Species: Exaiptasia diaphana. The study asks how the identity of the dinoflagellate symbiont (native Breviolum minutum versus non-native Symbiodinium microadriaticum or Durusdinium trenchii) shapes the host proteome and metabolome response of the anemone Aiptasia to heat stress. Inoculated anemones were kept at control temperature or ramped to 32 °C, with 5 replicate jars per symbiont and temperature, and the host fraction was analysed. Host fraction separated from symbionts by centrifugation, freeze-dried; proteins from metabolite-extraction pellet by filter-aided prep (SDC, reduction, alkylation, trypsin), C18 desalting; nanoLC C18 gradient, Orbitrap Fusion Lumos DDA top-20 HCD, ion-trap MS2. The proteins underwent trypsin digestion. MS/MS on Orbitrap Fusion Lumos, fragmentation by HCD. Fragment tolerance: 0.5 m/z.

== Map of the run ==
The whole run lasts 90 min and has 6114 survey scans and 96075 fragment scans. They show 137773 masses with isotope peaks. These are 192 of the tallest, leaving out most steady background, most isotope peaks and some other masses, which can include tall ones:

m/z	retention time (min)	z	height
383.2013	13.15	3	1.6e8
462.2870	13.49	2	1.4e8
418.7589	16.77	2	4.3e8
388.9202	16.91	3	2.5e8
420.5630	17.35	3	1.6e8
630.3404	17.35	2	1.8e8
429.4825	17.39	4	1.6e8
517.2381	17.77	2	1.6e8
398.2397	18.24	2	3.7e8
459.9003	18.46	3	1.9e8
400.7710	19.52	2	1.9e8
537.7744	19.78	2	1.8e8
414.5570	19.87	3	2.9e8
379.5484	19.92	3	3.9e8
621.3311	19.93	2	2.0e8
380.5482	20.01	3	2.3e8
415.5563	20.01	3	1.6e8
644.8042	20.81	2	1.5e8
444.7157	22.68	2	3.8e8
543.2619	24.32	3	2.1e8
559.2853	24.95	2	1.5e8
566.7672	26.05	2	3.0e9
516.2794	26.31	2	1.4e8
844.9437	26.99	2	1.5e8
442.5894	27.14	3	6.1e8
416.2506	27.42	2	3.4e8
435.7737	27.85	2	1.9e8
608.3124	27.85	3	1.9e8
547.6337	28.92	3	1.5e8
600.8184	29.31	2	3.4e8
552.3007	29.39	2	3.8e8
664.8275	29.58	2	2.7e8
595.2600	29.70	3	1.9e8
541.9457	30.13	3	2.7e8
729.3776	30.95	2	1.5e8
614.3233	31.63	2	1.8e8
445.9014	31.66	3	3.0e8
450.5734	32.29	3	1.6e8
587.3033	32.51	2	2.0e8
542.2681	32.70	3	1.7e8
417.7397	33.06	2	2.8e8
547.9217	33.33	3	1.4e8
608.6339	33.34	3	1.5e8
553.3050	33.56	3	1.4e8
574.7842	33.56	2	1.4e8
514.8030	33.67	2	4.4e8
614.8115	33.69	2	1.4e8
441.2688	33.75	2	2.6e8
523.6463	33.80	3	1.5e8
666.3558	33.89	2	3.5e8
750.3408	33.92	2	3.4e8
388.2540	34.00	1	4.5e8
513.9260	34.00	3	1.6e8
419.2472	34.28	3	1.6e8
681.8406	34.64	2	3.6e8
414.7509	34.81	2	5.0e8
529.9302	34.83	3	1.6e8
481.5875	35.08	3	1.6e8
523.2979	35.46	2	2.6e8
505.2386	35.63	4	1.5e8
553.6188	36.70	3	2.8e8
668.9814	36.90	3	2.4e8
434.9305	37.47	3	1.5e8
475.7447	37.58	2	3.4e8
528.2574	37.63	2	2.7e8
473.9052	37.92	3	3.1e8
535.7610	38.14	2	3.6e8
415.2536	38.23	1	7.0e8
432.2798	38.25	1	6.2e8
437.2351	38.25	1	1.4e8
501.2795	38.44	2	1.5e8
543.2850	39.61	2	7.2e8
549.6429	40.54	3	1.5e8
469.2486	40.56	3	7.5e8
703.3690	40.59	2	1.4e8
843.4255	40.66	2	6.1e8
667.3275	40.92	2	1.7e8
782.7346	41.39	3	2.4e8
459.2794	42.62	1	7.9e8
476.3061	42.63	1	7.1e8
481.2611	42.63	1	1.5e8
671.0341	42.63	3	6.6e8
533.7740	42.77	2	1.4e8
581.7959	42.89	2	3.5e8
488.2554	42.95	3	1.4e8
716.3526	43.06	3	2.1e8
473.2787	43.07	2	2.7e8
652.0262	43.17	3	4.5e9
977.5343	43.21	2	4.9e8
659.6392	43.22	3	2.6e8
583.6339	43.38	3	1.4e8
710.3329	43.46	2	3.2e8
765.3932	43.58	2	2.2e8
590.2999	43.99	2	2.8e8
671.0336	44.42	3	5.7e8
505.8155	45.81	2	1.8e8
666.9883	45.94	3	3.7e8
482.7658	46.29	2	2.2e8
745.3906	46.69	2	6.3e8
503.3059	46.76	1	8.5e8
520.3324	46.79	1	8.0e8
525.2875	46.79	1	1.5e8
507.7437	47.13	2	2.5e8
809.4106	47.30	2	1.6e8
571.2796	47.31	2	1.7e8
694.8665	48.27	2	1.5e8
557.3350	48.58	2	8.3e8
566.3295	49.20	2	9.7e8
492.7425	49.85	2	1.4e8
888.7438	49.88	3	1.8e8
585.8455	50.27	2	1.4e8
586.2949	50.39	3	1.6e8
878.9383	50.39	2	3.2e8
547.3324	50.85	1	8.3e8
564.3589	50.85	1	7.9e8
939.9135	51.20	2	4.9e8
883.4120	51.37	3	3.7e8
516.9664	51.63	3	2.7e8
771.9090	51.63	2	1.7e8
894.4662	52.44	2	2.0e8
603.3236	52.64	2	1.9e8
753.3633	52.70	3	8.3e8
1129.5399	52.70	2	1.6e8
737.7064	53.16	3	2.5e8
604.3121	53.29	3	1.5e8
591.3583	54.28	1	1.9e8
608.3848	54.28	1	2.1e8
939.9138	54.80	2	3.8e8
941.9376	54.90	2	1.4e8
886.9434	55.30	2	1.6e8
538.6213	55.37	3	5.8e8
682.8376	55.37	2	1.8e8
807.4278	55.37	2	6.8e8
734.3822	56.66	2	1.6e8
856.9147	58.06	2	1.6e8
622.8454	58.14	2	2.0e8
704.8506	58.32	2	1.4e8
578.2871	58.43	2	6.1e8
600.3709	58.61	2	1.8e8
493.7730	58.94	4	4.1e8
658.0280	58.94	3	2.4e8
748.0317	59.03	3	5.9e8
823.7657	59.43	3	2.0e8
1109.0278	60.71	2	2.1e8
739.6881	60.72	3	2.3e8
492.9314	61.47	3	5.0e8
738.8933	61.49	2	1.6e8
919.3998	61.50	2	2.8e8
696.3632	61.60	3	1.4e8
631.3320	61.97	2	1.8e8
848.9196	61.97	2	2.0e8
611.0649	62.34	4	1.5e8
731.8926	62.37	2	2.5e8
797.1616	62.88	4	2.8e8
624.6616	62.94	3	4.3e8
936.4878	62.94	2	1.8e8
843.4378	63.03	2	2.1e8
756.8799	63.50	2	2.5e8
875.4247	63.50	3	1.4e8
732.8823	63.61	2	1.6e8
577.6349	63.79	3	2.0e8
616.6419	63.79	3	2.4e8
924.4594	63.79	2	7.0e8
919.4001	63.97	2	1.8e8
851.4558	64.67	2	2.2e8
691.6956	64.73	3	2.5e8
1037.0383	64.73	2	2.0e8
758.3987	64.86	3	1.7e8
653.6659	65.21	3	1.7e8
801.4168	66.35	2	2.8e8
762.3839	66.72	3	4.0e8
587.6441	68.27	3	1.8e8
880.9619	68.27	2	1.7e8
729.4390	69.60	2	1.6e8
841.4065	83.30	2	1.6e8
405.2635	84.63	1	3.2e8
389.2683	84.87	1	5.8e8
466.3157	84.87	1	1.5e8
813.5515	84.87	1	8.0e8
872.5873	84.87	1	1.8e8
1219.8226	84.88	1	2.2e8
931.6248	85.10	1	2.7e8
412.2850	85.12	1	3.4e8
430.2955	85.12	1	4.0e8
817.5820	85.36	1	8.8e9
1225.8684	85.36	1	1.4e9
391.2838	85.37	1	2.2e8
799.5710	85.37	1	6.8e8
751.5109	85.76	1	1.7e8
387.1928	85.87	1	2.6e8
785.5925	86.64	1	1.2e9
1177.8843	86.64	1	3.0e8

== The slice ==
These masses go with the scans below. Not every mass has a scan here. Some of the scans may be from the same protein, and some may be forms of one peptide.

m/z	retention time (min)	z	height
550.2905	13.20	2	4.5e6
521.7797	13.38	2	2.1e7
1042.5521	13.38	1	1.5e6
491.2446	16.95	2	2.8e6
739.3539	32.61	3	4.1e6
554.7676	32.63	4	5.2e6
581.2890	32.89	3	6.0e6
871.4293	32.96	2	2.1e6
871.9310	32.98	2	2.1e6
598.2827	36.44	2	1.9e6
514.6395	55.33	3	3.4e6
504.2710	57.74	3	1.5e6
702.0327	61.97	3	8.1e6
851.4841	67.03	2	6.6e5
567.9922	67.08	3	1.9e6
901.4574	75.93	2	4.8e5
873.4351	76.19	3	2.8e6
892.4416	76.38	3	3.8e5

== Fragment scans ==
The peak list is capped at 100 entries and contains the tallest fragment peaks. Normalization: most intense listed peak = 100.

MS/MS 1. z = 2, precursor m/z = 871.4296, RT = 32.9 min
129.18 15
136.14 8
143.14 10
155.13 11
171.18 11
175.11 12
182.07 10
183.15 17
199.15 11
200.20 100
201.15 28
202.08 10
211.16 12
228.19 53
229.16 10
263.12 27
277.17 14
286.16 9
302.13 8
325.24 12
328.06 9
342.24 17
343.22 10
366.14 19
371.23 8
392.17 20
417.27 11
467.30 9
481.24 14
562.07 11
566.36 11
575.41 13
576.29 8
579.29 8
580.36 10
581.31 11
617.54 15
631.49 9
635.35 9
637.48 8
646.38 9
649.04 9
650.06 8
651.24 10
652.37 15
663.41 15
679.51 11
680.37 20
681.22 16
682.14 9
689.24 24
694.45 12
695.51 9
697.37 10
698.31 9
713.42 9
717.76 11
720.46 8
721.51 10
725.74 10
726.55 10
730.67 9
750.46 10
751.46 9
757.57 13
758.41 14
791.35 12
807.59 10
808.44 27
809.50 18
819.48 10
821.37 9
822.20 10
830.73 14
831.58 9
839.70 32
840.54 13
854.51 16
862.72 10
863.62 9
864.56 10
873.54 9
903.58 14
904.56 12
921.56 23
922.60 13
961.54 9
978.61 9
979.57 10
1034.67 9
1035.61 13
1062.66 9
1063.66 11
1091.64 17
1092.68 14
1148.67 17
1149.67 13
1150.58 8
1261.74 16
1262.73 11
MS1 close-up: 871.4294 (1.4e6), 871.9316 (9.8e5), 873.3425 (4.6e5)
Fragment ions: 366.14 y3 | 481.24 y4 | 651.24 y6 | 821.37 y8 | 1062.66 y10 | 228.19 b2 | 342.24 b3 | 680.37 b7 | 808.44 b8 | 921.56 b9 | 978.61 b10 | 1091.64 b11 | 1148.67 b12 | 1261.74 b13 | 211.16 b2-NH3 | 325.24 b3-NH3 | 663.41 b7-NH3 | 961.54 b10-NH3 | 200.20 a2 | 652.37 a7 | 862.72 prec-H2O²⁺ | 809.50 b8+i | 922.60 b9+i | 1092.68 b11+i | 1149.67 b12+i | 1262.73 b13+i
ID: NLNSGGHKLGLGIDM[+15.9949]EA (confidence 99%)

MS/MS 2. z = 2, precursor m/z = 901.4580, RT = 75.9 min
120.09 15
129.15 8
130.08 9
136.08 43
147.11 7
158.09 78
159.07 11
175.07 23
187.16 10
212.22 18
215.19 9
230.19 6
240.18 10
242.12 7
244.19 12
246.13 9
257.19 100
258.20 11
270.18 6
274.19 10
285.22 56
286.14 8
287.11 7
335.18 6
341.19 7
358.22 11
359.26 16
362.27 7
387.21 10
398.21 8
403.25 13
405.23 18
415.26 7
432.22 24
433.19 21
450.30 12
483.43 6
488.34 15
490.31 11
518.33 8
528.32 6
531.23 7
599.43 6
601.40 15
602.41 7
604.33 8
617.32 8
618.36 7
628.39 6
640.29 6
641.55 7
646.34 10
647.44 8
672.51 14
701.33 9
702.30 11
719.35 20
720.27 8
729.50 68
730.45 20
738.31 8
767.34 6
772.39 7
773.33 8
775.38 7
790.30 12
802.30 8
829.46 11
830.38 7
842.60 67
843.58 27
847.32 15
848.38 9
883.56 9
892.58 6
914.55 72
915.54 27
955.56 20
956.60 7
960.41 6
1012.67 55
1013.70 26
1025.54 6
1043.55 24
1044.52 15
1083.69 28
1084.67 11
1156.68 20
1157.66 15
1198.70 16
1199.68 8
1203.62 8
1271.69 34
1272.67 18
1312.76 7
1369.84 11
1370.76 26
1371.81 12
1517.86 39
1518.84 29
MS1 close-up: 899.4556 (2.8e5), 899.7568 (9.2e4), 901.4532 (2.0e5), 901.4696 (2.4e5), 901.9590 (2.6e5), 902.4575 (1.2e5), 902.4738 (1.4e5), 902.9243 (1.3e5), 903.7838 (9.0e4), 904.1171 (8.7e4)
Fragment ions: 175.07 y1 | 246.13 y2 | 359.26 y3 | 488.34 y4 | 601.40 y5 | 672.51 y6 | 729.50 y7 | 842.60 y8 | 955.56 y9 | 1012.67 y10 | 1083.69 y11 | 1198.70 y12 | 1312.76 y13 | 1369.84 y14 | 270.18 b3 | 433.19 b4 | 490.31 b5 | 604.33 b6 | 719.35 b7 | 790.30 b8 | 847.32 b9 | 960.41 b10 | 158.09 y1-NH3 | 341.19 y3-H2O | 415.26 b4-H2O | 701.33 b7-H2O | 702.30 b7-NH3 | 772.39 b8-H2O | 773.33 b8-NH3 | 242.12 a3 | 405.23 a4 | 892.58 prec-H2O²⁺ | 136.08 Imm-Y | 602.41 y5+i | 720.27 b7+i | 730.45 y7+i | 843.58 y8+i | 848.38 b9+i | 956.60 y9+i | 1013.70 y10+i | 1084.67 y11+i | 1199.68 y12+i
ID: [-17.0265]-QSAYGNDAGIIGALELAR (confidence 99%)

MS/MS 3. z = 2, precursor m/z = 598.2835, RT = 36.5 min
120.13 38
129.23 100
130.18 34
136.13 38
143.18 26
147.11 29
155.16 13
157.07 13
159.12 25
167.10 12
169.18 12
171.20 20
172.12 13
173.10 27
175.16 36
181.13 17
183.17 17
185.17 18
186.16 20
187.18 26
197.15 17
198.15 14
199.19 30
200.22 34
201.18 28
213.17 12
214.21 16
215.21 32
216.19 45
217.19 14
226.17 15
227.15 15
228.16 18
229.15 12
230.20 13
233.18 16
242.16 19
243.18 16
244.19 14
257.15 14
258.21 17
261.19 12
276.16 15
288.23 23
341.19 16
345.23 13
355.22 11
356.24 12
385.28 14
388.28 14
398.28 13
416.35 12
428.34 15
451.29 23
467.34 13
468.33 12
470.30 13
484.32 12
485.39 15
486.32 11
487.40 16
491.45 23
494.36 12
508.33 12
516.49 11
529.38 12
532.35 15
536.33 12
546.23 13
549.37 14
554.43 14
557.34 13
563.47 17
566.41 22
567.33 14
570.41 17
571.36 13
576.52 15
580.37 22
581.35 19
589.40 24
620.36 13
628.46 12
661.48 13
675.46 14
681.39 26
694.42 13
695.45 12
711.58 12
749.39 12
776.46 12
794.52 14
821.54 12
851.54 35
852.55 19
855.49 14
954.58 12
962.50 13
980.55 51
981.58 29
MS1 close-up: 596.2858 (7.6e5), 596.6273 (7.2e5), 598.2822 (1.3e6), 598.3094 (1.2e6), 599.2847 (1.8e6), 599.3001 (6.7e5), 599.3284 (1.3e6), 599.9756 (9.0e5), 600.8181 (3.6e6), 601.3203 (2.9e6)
Fragment ions: 175.16 y1 | 288.23 y2 | 451.29 y3 | 566.41 y4 | 681.39 y5 | 794.52 y6 | 851.54 y7 | 980.55 y8 | 216.19 b2 | 345.23 b3 | 549.37 y4-NH3 | 776.46 y6-H2O | 962.50 y8-H2O | 199.19 b2-NH3 | 385.28 b4-NH3 | 589.40 prec-H2O²⁺ | 136.13 Imm-Y | 852.55 y7+i | 981.58 y8+i
ID: SQEGLDDYIR (confidence 99%)

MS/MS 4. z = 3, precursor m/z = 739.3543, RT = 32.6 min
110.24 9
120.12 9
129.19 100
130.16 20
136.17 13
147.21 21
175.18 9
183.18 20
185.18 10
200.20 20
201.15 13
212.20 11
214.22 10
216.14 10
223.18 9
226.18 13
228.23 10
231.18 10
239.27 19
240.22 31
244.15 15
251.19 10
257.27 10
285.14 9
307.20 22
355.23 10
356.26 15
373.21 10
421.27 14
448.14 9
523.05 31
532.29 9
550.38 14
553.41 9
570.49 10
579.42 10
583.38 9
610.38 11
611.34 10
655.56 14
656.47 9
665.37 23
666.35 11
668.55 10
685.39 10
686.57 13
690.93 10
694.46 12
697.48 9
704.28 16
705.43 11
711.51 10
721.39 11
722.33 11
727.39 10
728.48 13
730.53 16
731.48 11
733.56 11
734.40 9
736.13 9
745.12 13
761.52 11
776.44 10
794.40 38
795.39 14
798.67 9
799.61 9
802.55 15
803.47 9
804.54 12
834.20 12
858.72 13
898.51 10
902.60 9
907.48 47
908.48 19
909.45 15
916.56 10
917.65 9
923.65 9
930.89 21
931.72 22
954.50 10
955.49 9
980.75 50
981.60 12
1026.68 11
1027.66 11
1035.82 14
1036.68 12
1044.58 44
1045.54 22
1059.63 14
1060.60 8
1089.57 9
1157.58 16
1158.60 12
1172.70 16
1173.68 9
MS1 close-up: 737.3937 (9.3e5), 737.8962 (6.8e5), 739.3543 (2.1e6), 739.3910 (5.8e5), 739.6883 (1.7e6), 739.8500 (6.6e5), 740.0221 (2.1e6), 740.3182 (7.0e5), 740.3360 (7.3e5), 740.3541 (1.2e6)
Fragment ions: 147.21 y1 | 307.20 y2 | 421.27 y3 | 550.38 y4 | 665.37 y5 | 794.40 y6 | 907.48 y7 | 523.05 y8²⁺ | 1157.58 y9 | 579.42 y9²⁺ | 694.46 y11²⁺ | 745.12 y12²⁺ | 802.55 y13²⁺ | 902.60 y15²⁺ | 980.75 y17²⁺ | 257.27 b2 | 356.26 b3 | 728.48 b7 | 1059.63 b10 | 1172.70 b11 | 655.56 b12²⁺ | 834.20 b15²⁺ | 898.51 b16²⁺ | 532.29 y4-H2O | 239.27 b2-H2O | 240.22 b2-NH3 | 129.19 y1-H2O or b2²⁺ | 776.44 b14²⁺ or y6-H2O | 1044.58 y8 or y18²⁺ | 110.24 Imm-H | 666.35 y5+i | 795.39 y6+i | 908.48 y7+i | 1060.60 b10+i | 1158.60 y9+i | 1173.68 b11+i
ID: KQVGSLDTTELHLEDENC[+57.0215]K (confidence 99%)

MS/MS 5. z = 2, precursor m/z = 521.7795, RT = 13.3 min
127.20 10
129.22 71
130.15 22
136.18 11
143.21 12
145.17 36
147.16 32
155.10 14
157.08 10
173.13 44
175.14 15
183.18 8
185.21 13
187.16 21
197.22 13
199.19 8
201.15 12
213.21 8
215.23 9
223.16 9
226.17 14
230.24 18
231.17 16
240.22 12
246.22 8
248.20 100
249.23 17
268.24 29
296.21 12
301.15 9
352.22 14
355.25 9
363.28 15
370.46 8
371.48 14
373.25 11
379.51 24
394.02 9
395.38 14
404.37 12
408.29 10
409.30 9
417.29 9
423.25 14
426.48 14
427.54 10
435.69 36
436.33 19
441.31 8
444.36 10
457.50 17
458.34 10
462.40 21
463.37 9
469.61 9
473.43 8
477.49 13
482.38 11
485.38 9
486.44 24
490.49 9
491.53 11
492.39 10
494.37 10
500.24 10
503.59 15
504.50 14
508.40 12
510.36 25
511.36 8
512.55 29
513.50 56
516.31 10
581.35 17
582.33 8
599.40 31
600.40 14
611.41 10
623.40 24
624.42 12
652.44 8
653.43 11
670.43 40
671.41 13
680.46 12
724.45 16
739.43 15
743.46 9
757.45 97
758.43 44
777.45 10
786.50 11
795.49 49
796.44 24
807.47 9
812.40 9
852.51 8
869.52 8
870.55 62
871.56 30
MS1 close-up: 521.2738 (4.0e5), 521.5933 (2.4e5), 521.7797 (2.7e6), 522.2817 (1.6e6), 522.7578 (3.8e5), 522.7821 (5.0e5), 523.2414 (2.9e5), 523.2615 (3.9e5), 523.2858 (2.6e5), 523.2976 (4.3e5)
Fragment ions: 147.16 y1 | 248.20 y2 | 363.28 y3 | 462.40 y4 | 599.40 y5 | 670.43 y6 | 757.45 y7 | 870.55 y8 | 435.69 y8²⁺ | 173.13 b2 | 373.25 b4 | 444.36 b5 | 581.35 b6 | 680.46 b7 | 795.49 b8 | 129.22 y1-H2O | 230.24 y2-H2O | 653.43 y6-NH3 | 739.43 y7-H2O | 370.46 y7-H2O²⁺ | 852.51 y8-H2O | 155.10 b2-H2O | 268.24 b3-H2O | 355.25 b4-H2O | 777.45 b8-H2O | 145.17 a2 | 652.44 y6-H2O or a7 | 600.40 y5+i | 671.41 y6+i | 758.43 y7+i | 796.44 b8+i | 871.56 y8+i
ID: ATLSAHVDTK (confidence 99%)

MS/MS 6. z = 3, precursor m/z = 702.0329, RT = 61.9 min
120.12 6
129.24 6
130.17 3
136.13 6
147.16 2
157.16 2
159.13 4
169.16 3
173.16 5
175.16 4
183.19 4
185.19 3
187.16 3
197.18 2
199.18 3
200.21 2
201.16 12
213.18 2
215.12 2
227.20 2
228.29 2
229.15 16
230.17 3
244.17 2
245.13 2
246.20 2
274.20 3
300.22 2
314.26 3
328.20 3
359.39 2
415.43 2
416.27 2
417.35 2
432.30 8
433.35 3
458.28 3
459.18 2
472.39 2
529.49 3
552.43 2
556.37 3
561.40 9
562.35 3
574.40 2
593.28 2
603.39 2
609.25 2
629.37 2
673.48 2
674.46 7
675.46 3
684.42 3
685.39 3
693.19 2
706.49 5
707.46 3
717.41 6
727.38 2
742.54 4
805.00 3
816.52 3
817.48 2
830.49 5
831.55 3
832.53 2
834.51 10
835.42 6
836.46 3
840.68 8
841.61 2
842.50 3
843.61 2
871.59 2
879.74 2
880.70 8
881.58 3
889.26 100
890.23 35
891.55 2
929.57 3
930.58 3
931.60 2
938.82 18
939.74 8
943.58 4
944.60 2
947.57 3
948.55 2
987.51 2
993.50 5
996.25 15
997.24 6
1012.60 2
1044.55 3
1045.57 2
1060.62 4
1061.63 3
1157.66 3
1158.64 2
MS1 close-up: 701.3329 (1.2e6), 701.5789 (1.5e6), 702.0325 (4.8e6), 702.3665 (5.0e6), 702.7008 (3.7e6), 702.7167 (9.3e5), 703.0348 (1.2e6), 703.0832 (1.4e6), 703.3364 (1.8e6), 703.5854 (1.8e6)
Fragment ions: 175.16 y1 | 432.30 y4 | 561.40 y5 | 674.46 y6 | 834.51 y7 | 947.57 y8 | 1060.62 y9 | 805.00 y13²⁺ | 889.26 y15²⁺ | 938.82 y16²⁺ | 996.25 y17²⁺ | 229.15 b2 | 328.20 b3 | 1044.55 b9 | 1157.66 b10 | 157.16 y1-H2O | 244.17 y2-H2O | 201.16 a2 | 300.22 a3 | 136.13 Imm-Y | 433.35 y4+i | 562.35 y5+i | 675.46 y6+i | 835.42 y7+i | 948.55 y8+i | 1045.57 b9+i | 1061.63 y9+i | 1158.64 b10+i
ID: IDVPANRYDLLC[+57.0215]LEGLSR (confidence 99%)

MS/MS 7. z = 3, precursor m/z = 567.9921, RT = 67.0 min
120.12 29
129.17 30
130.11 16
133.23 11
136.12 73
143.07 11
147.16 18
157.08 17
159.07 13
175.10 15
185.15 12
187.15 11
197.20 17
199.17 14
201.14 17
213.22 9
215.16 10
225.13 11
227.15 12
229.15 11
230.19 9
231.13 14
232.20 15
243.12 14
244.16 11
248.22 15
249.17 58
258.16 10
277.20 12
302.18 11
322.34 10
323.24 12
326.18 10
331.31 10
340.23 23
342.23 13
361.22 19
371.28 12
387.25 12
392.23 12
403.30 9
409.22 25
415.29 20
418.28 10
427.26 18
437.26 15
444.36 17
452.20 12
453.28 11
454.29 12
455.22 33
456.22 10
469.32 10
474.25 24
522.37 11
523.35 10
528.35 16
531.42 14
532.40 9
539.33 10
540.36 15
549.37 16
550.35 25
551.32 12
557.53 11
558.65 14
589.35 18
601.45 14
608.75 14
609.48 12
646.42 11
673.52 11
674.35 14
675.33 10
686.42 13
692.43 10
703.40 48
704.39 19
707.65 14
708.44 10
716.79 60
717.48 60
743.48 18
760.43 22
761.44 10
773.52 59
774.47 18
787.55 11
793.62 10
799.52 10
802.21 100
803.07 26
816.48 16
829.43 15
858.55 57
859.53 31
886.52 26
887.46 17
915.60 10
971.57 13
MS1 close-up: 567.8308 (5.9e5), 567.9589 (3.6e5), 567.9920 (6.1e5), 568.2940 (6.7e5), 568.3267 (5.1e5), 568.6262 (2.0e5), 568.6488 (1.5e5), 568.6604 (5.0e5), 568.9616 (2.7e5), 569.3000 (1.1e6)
Fragment ions: 147.16 y1 | 248.22 y2 | 361.22 y3 | 474.25 y4 | 674.35 y6 | 787.55 y7 | 673.52 y12²⁺ | 716.79 y13²⁺ | 773.52 y14²⁺ | 802.21 y15²⁺ | 157.08 b2 | 550.35 b11²⁺ | 129.17 a2 or y1-H2O | 915.60 y8 or b9
ID: VGISETAEKLAELLTK (confidence 99%)

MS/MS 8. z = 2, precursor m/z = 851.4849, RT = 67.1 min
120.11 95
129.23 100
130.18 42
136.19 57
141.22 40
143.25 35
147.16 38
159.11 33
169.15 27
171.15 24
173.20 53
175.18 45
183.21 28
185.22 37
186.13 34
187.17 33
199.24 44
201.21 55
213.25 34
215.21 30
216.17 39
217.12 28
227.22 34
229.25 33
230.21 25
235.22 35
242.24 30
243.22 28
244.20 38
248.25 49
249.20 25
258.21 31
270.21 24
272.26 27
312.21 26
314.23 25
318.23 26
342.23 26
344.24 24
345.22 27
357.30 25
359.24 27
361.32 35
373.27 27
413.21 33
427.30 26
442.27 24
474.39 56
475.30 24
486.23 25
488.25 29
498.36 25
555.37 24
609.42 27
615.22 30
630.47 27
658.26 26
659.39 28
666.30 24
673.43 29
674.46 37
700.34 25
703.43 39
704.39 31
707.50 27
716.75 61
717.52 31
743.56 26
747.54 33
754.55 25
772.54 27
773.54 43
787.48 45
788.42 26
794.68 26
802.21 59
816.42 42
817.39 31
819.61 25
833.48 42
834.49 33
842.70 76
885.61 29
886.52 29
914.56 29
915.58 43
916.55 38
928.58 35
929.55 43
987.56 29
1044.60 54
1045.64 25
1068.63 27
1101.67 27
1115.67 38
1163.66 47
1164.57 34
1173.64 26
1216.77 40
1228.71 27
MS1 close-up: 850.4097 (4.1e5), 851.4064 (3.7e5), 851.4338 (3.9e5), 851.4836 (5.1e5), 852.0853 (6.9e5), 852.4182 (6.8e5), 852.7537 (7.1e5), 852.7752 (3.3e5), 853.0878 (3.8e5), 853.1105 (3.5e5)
The same neutral mass as scan 7, in a different charge state and at about the same time. The peaks in common include scan 7's y1, y2, y3, y4, y6, y12²⁺, y14²⁺ and y15²⁺.
Fragment ions: 147.16 y1 | 248.25 y2 | 361.32 y3 | 474.39 y4 | 674.46 y6 | 1044.60 y9 | 1115.67 y10 | 1216.77 y11 | 673.43 y12²⁺ | 773.54 y14²⁺ | 802.21 y15²⁺ | 270.21 b3 | 357.30 b4 | 486.23 b5 | 658.26 b7 | 1228.71 b12 | 344.24 y3-NH3 | 242.24 a3 | 630.47 a7 | 129.23 a2 or y1-H2O | 787.48 y7 or b8 | 915.58 y8 or b9 | 842.70 prec-H2O²⁺ | 475.30 y4+i | 1045.64 y9+i
ID: VGISETAEKLAELLTK (confidence 99%)

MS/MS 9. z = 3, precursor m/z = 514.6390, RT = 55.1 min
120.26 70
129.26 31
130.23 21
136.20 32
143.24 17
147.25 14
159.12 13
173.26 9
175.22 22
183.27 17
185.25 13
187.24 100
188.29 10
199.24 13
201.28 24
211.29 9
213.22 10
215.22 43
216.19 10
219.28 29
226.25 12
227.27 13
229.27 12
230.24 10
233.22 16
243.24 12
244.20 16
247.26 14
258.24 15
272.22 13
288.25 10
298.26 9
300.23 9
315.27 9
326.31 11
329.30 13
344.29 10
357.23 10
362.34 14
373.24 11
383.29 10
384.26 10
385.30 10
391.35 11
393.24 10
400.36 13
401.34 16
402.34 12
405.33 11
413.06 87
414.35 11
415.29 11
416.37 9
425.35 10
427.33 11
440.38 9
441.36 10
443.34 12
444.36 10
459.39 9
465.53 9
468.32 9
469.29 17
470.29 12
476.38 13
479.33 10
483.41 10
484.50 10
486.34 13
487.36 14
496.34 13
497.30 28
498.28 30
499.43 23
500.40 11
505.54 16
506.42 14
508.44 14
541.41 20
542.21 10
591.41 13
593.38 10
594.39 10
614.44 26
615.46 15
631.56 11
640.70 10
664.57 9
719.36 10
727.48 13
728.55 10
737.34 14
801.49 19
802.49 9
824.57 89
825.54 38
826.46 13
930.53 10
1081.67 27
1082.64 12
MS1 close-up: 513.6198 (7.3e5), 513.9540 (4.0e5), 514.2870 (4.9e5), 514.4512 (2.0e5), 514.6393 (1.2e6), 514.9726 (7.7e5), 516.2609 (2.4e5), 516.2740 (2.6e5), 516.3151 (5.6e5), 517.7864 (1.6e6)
Fragment ions: 175.22 y1 | 272.22 y2 | 400.36 y3 | 499.43 y4 | 614.44 y5 | 727.48 y6 | 824.57 y7 | 413.06 y7²⁺ | 469.29 y8²⁺ | 1081.67 y10 | 541.41 y10²⁺ | 664.57 y12²⁺ | 215.22 b2 | 362.34 b3 | 383.29 y3-NH3 | 344.29 b3-H2O | 187.24 a2 | 443.34 b4-H2O or y12³⁺ | 120.26 Imm-F | 825.54 y7+i | 1082.64 y10+i
ID: TLFVSGLPIDVKPR (confidence 99%)

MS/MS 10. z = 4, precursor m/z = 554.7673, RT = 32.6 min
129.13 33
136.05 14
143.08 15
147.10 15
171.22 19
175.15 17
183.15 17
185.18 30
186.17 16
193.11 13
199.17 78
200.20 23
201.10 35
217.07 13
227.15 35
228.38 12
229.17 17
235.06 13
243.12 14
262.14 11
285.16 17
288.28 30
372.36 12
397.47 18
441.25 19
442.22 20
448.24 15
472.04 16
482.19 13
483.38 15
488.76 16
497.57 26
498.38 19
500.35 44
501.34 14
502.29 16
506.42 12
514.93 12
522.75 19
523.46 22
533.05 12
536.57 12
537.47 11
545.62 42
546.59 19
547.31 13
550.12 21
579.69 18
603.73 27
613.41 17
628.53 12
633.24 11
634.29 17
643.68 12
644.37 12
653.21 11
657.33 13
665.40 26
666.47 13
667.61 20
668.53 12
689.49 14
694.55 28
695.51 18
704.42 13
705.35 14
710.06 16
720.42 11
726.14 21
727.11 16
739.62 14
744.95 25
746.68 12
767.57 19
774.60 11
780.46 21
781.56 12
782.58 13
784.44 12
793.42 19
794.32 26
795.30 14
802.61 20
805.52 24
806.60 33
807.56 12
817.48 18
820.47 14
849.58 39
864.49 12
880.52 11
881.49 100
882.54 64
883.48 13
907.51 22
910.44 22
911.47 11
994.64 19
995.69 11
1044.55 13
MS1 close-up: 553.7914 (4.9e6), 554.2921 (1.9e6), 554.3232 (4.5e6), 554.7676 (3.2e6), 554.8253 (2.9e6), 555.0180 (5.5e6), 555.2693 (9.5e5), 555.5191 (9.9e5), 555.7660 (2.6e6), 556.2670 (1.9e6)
The same neutral mass as scan 4, in a different charge state and at about the same time. Recurring here: that scan's y1, y5, y6, y7, y11²⁺, y12²⁺ and y13²⁺.
Fragment ions: 147.10 y1 | 665.40 y5 | 794.32 y6 | 907.51 y7 | 1044.55 y8 | 694.55 y11²⁺ | 744.95 y12²⁺ | 802.61 y13²⁺ | 500.35 b5 | 613.41 b6 | 129.13 y1-H2O or b2²⁺ | 501.34 b5+i | 666.47 y5+i | 795.30 y6+i
ID: KQVGSLDTTELHLEDENC[+57.0215]K (confidence 99%)

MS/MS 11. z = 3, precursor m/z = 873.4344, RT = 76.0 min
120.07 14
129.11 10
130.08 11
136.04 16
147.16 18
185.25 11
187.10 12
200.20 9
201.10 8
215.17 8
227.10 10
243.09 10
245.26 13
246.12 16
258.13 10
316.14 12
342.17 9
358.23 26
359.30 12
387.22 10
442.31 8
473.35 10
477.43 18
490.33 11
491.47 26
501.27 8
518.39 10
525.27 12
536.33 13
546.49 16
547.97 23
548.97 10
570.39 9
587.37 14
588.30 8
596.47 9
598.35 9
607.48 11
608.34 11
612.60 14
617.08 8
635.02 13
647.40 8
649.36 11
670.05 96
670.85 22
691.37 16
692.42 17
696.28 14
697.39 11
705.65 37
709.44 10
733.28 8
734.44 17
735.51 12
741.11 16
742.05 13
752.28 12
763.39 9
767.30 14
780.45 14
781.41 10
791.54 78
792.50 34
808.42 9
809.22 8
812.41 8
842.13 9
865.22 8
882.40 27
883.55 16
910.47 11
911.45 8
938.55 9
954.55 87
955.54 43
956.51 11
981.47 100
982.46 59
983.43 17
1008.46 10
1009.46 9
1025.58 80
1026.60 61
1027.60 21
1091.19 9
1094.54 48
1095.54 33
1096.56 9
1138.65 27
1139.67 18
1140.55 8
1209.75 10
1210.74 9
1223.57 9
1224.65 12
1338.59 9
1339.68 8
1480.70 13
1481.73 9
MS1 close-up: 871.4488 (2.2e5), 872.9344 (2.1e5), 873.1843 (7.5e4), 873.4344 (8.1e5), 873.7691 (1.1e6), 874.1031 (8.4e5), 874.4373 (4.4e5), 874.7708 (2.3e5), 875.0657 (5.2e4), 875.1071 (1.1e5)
Fragment ions: 147.16 y1 | 246.12 y2 | 359.30 y3 | 473.35 y4 | 587.37 y5 | 734.44 y6 | 791.54 y7 | 954.55 y8 | 1025.58 y9 | 1138.65 y10 | 1209.75 y11 | 187.10 b2 | 536.33 b5 | 607.48 b6 | 767.30 b7 | 882.40 b8 | 981.47 b9 | 491.47 b9²⁺ | 1094.54 b10 | 547.97 b10²⁺ | 1223.57 b11 | 612.60 b11²⁺ | 1338.59 b12 | 670.05 b12²⁺ | 705.65 b13²⁺ | 1480.70 b14 | 129.11 y1-H2O | 130.08 y1-NH3 | 570.39 y5-NH3 | 258.13 a3 | 741.11 b14²⁺ or y20³⁺ | 120.07 Imm-F | 136.04 Imm-Y | 792.50 y7+i | 883.55 b8+i | 955.54 y8+i | 982.46 b9+i | 1026.60 y9+i | 1095.54 b10+i | 1139.67 y10+i | 1210.74 y11+i | 1339.68 b12+i | 1481.73 b14+i
ID: ADVIHAC[+57.0215]DVIEDAAIAYGFNNIVK (confidence 99%)

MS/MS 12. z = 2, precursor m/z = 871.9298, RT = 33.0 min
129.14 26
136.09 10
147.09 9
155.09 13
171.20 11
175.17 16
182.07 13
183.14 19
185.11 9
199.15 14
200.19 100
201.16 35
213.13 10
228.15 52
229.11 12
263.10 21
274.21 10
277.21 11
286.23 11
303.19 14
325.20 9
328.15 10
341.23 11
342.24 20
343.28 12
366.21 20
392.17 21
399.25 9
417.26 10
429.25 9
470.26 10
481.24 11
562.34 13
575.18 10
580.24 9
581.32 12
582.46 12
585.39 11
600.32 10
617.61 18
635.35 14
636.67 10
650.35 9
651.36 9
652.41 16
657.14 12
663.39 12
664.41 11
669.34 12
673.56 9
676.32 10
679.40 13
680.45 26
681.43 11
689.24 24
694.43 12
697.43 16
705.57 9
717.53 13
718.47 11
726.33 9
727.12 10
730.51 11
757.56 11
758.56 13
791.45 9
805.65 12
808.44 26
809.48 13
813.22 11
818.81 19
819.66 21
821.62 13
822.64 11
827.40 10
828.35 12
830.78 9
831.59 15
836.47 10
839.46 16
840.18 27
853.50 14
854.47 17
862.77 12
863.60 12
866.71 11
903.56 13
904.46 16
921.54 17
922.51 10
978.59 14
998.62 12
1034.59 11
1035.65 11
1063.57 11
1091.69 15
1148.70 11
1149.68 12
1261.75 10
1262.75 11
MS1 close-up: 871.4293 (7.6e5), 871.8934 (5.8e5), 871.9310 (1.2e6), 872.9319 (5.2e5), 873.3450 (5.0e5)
Fragment ions: 366.21 y3 | 481.24 y4 | 651.36 y6 | 600.32 y11²⁺ | 228.15 b2 | 342.24 b3 | 429.25 b4 | 680.45 b7 | 808.44 b8 | 921.54 b9 | 978.59 b10 | 1091.69 b11 | 1148.70 b12 | 1261.75 b13 | 325.20 b3-NH3 | 663.39 b7-NH3 | 791.45 b8-NH3 | 903.56 b9-H2O | 200.19 a2 | 652.41 a7 | 862.77 prec-H2O²⁺ | 681.43 b7+i | 809.48 b8+i | 922.51 b9+i
ID: NLNSGGHKLGLGIDM[+15.9949]EA as its M+1 isotope (confidence 99%)

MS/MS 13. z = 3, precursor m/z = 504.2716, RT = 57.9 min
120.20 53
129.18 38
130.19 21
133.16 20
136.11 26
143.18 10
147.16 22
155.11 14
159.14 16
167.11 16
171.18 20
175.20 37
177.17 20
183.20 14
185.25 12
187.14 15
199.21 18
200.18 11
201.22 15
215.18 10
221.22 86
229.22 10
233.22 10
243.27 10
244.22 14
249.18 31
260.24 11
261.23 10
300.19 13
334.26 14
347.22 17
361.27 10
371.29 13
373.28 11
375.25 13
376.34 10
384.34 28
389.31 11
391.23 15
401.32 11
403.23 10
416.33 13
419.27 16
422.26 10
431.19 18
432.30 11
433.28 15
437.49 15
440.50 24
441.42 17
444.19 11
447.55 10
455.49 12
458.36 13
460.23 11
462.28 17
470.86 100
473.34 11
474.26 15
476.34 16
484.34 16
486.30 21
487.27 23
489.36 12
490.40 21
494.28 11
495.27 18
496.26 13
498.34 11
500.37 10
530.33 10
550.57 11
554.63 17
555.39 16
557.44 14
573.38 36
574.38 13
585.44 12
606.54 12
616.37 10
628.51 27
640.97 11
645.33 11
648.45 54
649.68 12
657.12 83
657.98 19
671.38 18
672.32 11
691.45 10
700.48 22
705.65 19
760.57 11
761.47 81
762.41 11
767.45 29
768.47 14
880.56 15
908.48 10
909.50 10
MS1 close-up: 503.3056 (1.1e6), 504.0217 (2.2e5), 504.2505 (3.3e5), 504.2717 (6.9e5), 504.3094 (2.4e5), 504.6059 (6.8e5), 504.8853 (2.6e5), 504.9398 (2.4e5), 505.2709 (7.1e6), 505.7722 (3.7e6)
Fragment ions: 175.20 y1 | 573.38 y5 | 767.45 y6 | 384.34 y6²⁺ | 880.56 y7 | 490.40 y8²⁺ | 628.51 y10²⁺ | 657.12 y11²⁺ | 705.65 y12²⁺ | 470.86 y12³⁺ | 199.21 b2 | 171.18 a2 | 403.23 y3 or b4 | 120.20 Imm-F | 574.38 y5+i | 768.47 y6+i
ID: TPGFEVIH[+57.0215]GLLDR (confidence 80%); or TPGFEVIHGLLD[+57.0215]R (confidence 5%)

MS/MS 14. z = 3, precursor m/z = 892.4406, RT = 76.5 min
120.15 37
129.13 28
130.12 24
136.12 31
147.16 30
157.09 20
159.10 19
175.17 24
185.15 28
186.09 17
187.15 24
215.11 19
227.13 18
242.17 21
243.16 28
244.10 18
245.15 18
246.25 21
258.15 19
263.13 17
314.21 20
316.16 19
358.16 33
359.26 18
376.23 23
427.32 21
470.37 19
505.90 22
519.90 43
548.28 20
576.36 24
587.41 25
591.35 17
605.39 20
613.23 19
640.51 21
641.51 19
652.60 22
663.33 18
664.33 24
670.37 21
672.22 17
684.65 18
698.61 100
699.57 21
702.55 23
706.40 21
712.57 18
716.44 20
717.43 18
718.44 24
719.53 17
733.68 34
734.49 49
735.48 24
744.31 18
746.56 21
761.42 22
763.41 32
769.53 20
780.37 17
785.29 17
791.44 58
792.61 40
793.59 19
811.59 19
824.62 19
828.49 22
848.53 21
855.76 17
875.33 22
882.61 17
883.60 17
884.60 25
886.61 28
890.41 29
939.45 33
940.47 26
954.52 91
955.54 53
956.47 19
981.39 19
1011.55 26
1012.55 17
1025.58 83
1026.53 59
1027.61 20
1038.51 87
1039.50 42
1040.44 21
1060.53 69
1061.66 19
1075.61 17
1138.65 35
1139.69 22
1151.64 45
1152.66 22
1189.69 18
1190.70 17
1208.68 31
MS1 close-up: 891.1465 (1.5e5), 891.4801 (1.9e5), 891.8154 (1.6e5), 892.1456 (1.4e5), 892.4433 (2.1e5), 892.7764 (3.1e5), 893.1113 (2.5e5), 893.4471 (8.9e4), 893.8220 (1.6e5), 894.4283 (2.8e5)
Relative to scan 11, the neutral mass is about 57.02 Da heavier. Recurring here: scan 11's y2, y3, y5, y6, y7, y8, y9 and y10. Shifted by that mass, divided by the ion's charge: scan 11's b6 to 664.33, b8 to 939.45, b9 to 1038.51, b9²⁺ to 519.90, b10 to 1151.64.
Fragment ions: 147.16 y1 | 246.25 y2 | 359.26 y3 | 587.41 y5 | 734.49 y6 | 791.44 y7 | 954.52 y8 | 1025.58 y9 | 1138.65 y10 | 605.39 y11²⁺ | 187.15 b2 | 664.33 b6 | 939.45 b8 | 470.37 b8²⁺ | 1038.51 b9 | 519.90 b9²⁺ | 1151.64 b10 | 733.68 b13²⁺ | 769.53 b14²⁺ | 129.13 y1-H2O | 716.44 y6-H2O | 159.10 a2 | 258.15 a3 | 576.36 b10²⁺ or b5-NH3 | 698.61 y13²⁺ or b12²⁺ | 886.61 prec-H2O³⁺ | 120.15 Imm-F | 136.12 Imm-Y | 735.48 y6+i | 955.54 y8+i | 1026.53 y9+i | 1039.50 b9+i | 1139.69 y10+i | 1152.66 b10+i
ID: ADVIH[+57.0215]AC[+57.0215]DVIEDAAIAYGFNNIVK (confidence 65%); or AD[+57.0215]VIHAC[+57.0215]DVIEDAAIAYGFNNIVK (confidence 10%)

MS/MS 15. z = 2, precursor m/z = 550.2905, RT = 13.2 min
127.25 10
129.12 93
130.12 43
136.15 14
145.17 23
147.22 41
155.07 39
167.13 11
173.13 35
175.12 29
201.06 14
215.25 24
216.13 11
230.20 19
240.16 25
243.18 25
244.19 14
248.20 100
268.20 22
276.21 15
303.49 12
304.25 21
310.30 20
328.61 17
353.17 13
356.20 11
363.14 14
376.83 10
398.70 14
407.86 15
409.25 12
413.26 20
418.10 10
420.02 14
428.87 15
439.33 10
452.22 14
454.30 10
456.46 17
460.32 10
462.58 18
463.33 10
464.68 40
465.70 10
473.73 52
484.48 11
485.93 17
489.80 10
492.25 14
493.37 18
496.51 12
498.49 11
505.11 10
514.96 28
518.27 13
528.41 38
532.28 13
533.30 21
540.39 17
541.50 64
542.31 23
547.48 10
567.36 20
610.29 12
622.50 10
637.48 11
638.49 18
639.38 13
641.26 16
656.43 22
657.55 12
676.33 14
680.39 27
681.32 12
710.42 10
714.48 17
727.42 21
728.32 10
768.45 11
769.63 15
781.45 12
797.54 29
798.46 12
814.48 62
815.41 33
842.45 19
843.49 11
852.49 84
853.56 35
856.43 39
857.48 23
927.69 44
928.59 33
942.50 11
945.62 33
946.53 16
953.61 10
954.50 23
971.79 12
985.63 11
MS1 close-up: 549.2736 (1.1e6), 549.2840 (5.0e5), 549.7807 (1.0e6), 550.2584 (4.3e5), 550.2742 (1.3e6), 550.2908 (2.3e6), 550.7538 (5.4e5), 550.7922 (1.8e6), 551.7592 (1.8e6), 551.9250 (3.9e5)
Compared with scan 5, this peptide measures about 57.02 Da heavier. The peaks in common include scan 5's b2, y1 and y2. Shifted by that mass: scan 5's b8 to 852.49, y5 to 656.43, y6 to 727.42, y7 to 814.48, y8 to 927.69.
Fragment ions: 147.22 y1 | 248.20 y2 | 656.43 y5 | 727.42 y6 | 814.48 y7 | 927.69 y8 | 514.96 y9²⁺ | 173.13 b2 | 852.49 b8 | 953.61 b9 | 129.12 y1-H2O | 230.20 y2-H2O | 710.42 y6-NH3 | 155.07 b2-H2O | 268.20 b3-H2O | 145.17 a2 | 541.50 prec-H2O²⁺ | 657.55 y5+i | 728.32 y6+i | 815.41 y7+i | 853.56 b8+i | 928.59 y8+i
ID: ATLSAH[+57.0215]VDTK (confidence 75%)

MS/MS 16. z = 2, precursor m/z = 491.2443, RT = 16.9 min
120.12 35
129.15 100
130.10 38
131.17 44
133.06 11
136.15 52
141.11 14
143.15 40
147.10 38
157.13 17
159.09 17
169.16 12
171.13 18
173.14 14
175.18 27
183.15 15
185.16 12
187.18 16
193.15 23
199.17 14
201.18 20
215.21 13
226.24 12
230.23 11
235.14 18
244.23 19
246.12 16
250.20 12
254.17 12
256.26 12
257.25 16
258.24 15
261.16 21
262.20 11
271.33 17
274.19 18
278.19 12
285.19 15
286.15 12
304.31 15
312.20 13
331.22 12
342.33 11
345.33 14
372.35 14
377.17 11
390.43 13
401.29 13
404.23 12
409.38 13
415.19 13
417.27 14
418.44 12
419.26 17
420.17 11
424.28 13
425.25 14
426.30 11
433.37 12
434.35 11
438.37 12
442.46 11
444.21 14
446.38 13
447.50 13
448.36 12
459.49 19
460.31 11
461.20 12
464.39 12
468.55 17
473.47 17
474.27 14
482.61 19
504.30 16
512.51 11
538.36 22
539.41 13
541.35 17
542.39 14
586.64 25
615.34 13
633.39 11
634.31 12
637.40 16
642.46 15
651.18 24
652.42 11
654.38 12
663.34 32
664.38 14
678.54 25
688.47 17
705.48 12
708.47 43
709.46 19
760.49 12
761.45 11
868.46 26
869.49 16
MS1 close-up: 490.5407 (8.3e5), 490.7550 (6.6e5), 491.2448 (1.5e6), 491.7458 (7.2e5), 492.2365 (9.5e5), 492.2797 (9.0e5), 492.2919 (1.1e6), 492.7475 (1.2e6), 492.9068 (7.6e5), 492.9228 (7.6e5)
Fragment ions: 147.10 y1 | 261.16 y2 | 424.28 y3 | 538.36 y4 | 637.40 y5 | 708.47 y6 | 868.46 y7 | 274.19 b2 | 444.21 b4 | 129.15 y1-H2O | 244.23 y2-NH3 | 256.26 b2-H2O | 246.12 a2 | 136.15 Imm-Y | 709.46 y6+i | 869.49 y7+i
ID: LC[+57.0215]AVNYNK (confidence 99%)

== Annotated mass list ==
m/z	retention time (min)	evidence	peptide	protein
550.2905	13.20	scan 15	ATLSAH[+57.0215]VDTK (uncertain)	Voltage-dependent anion-selective channel protein 2 (A0A913WQV4), if the peptide is right
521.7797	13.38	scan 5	ATLSAHVDTK	Voltage-dependent anion-selective channel protein 2 (A0A913WQV4)
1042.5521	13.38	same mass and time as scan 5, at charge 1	ATLSAHVDTK	Voltage-dependent anion-selective channel protein 2 (A0A913WQV4)
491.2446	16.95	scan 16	LC[+57.0215]AVNYNK	Phenylalanine--tRNA ligase beta subunit (A0A913X9C0)
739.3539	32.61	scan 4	KQVGSLDTTELHLEDENC[+57.0215]K	ZP domain-containing protein (A0A913XQT1)
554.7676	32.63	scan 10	KQVGSLDTTELHLEDENC[+57.0215]K	ZP domain-containing protein (A0A913XQT1)
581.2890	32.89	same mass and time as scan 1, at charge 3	NLNSGGHKLGLGIDM[+15.9949]EA	Voltage-dependent anion-selective channel protein 2 (A0A913WQV4)
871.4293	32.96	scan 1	NLNSGGHKLGLGIDM[+15.9949]EA	Voltage-dependent anion-selective channel protein 2 (A0A913WQV4)
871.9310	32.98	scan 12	NLNSGGHKLGLGIDM[+15.9949]EA as its M+1 isotope	Voltage-dependent anion-selective channel protein 2 (A0A913WQV4)
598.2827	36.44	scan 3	SQEGLDDYIR	fructokinase (A0A913XT76)
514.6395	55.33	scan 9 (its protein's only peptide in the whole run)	TLFVSGLPIDVKPR	RRM domain-containing protein (A0A913X565) (rests on one peptide)
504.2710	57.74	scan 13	TPGFEVIH[+57.0215]GLLDR (site uncertain)	Phenylalanine--tRNA ligase beta subunit (A0A913X9C0)
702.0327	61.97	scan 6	IDVPANRYDLLC[+57.0215]LEGLSR	Phenylalanine--tRNA ligase beta subunit (A0A913X9C0)
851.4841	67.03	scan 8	VGISETAEKLAELLTK	Phenylalanine--tRNA ligase beta subunit (A0A913X9C0)
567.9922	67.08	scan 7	VGISETAEKLAELLTK	Phenylalanine--tRNA ligase beta subunit (A0A913X9C0)
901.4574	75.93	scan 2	[-17.0265]-QSAYGNDAGIIGALELAR	fructokinase (A0A913XT76)
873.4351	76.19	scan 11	ADVIHAC[+57.0215]DVIEDAAIAYGFNNIVK	Phenylalanine--tRNA ligase beta subunit (A0A913X9C0)
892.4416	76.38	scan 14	ADVIH[+57.0215]AC[+57.0215]DVIEDAAIAYGFNNIVK (uncertain)	Phenylalanine--tRNA ligase beta subunit (A0A913X9C0), if the peptide is right

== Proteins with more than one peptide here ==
- Scans 1, 5 and 12: 2 peptides of Voltage-dependent anion-selective channel protein 2 (A0A913WQV4). These scans cover residues 258-284 of its 284 residues. Scan 15 may belong here too.
- Scans 2 and 3: 2 peptides of fructokinase (A0A913XT76). These scans cover residues 285-312 of its 317 residues.
- Scans 6, 7, 8, 11, 13 and 16: 5 peptides of Phenylalanine--tRNA ligase beta subunit (A0A913X9C0). These scans cover residues 58-75, 311-326, 349-372 and 490-510 of its 587 residues. Scan 14 may belong here too.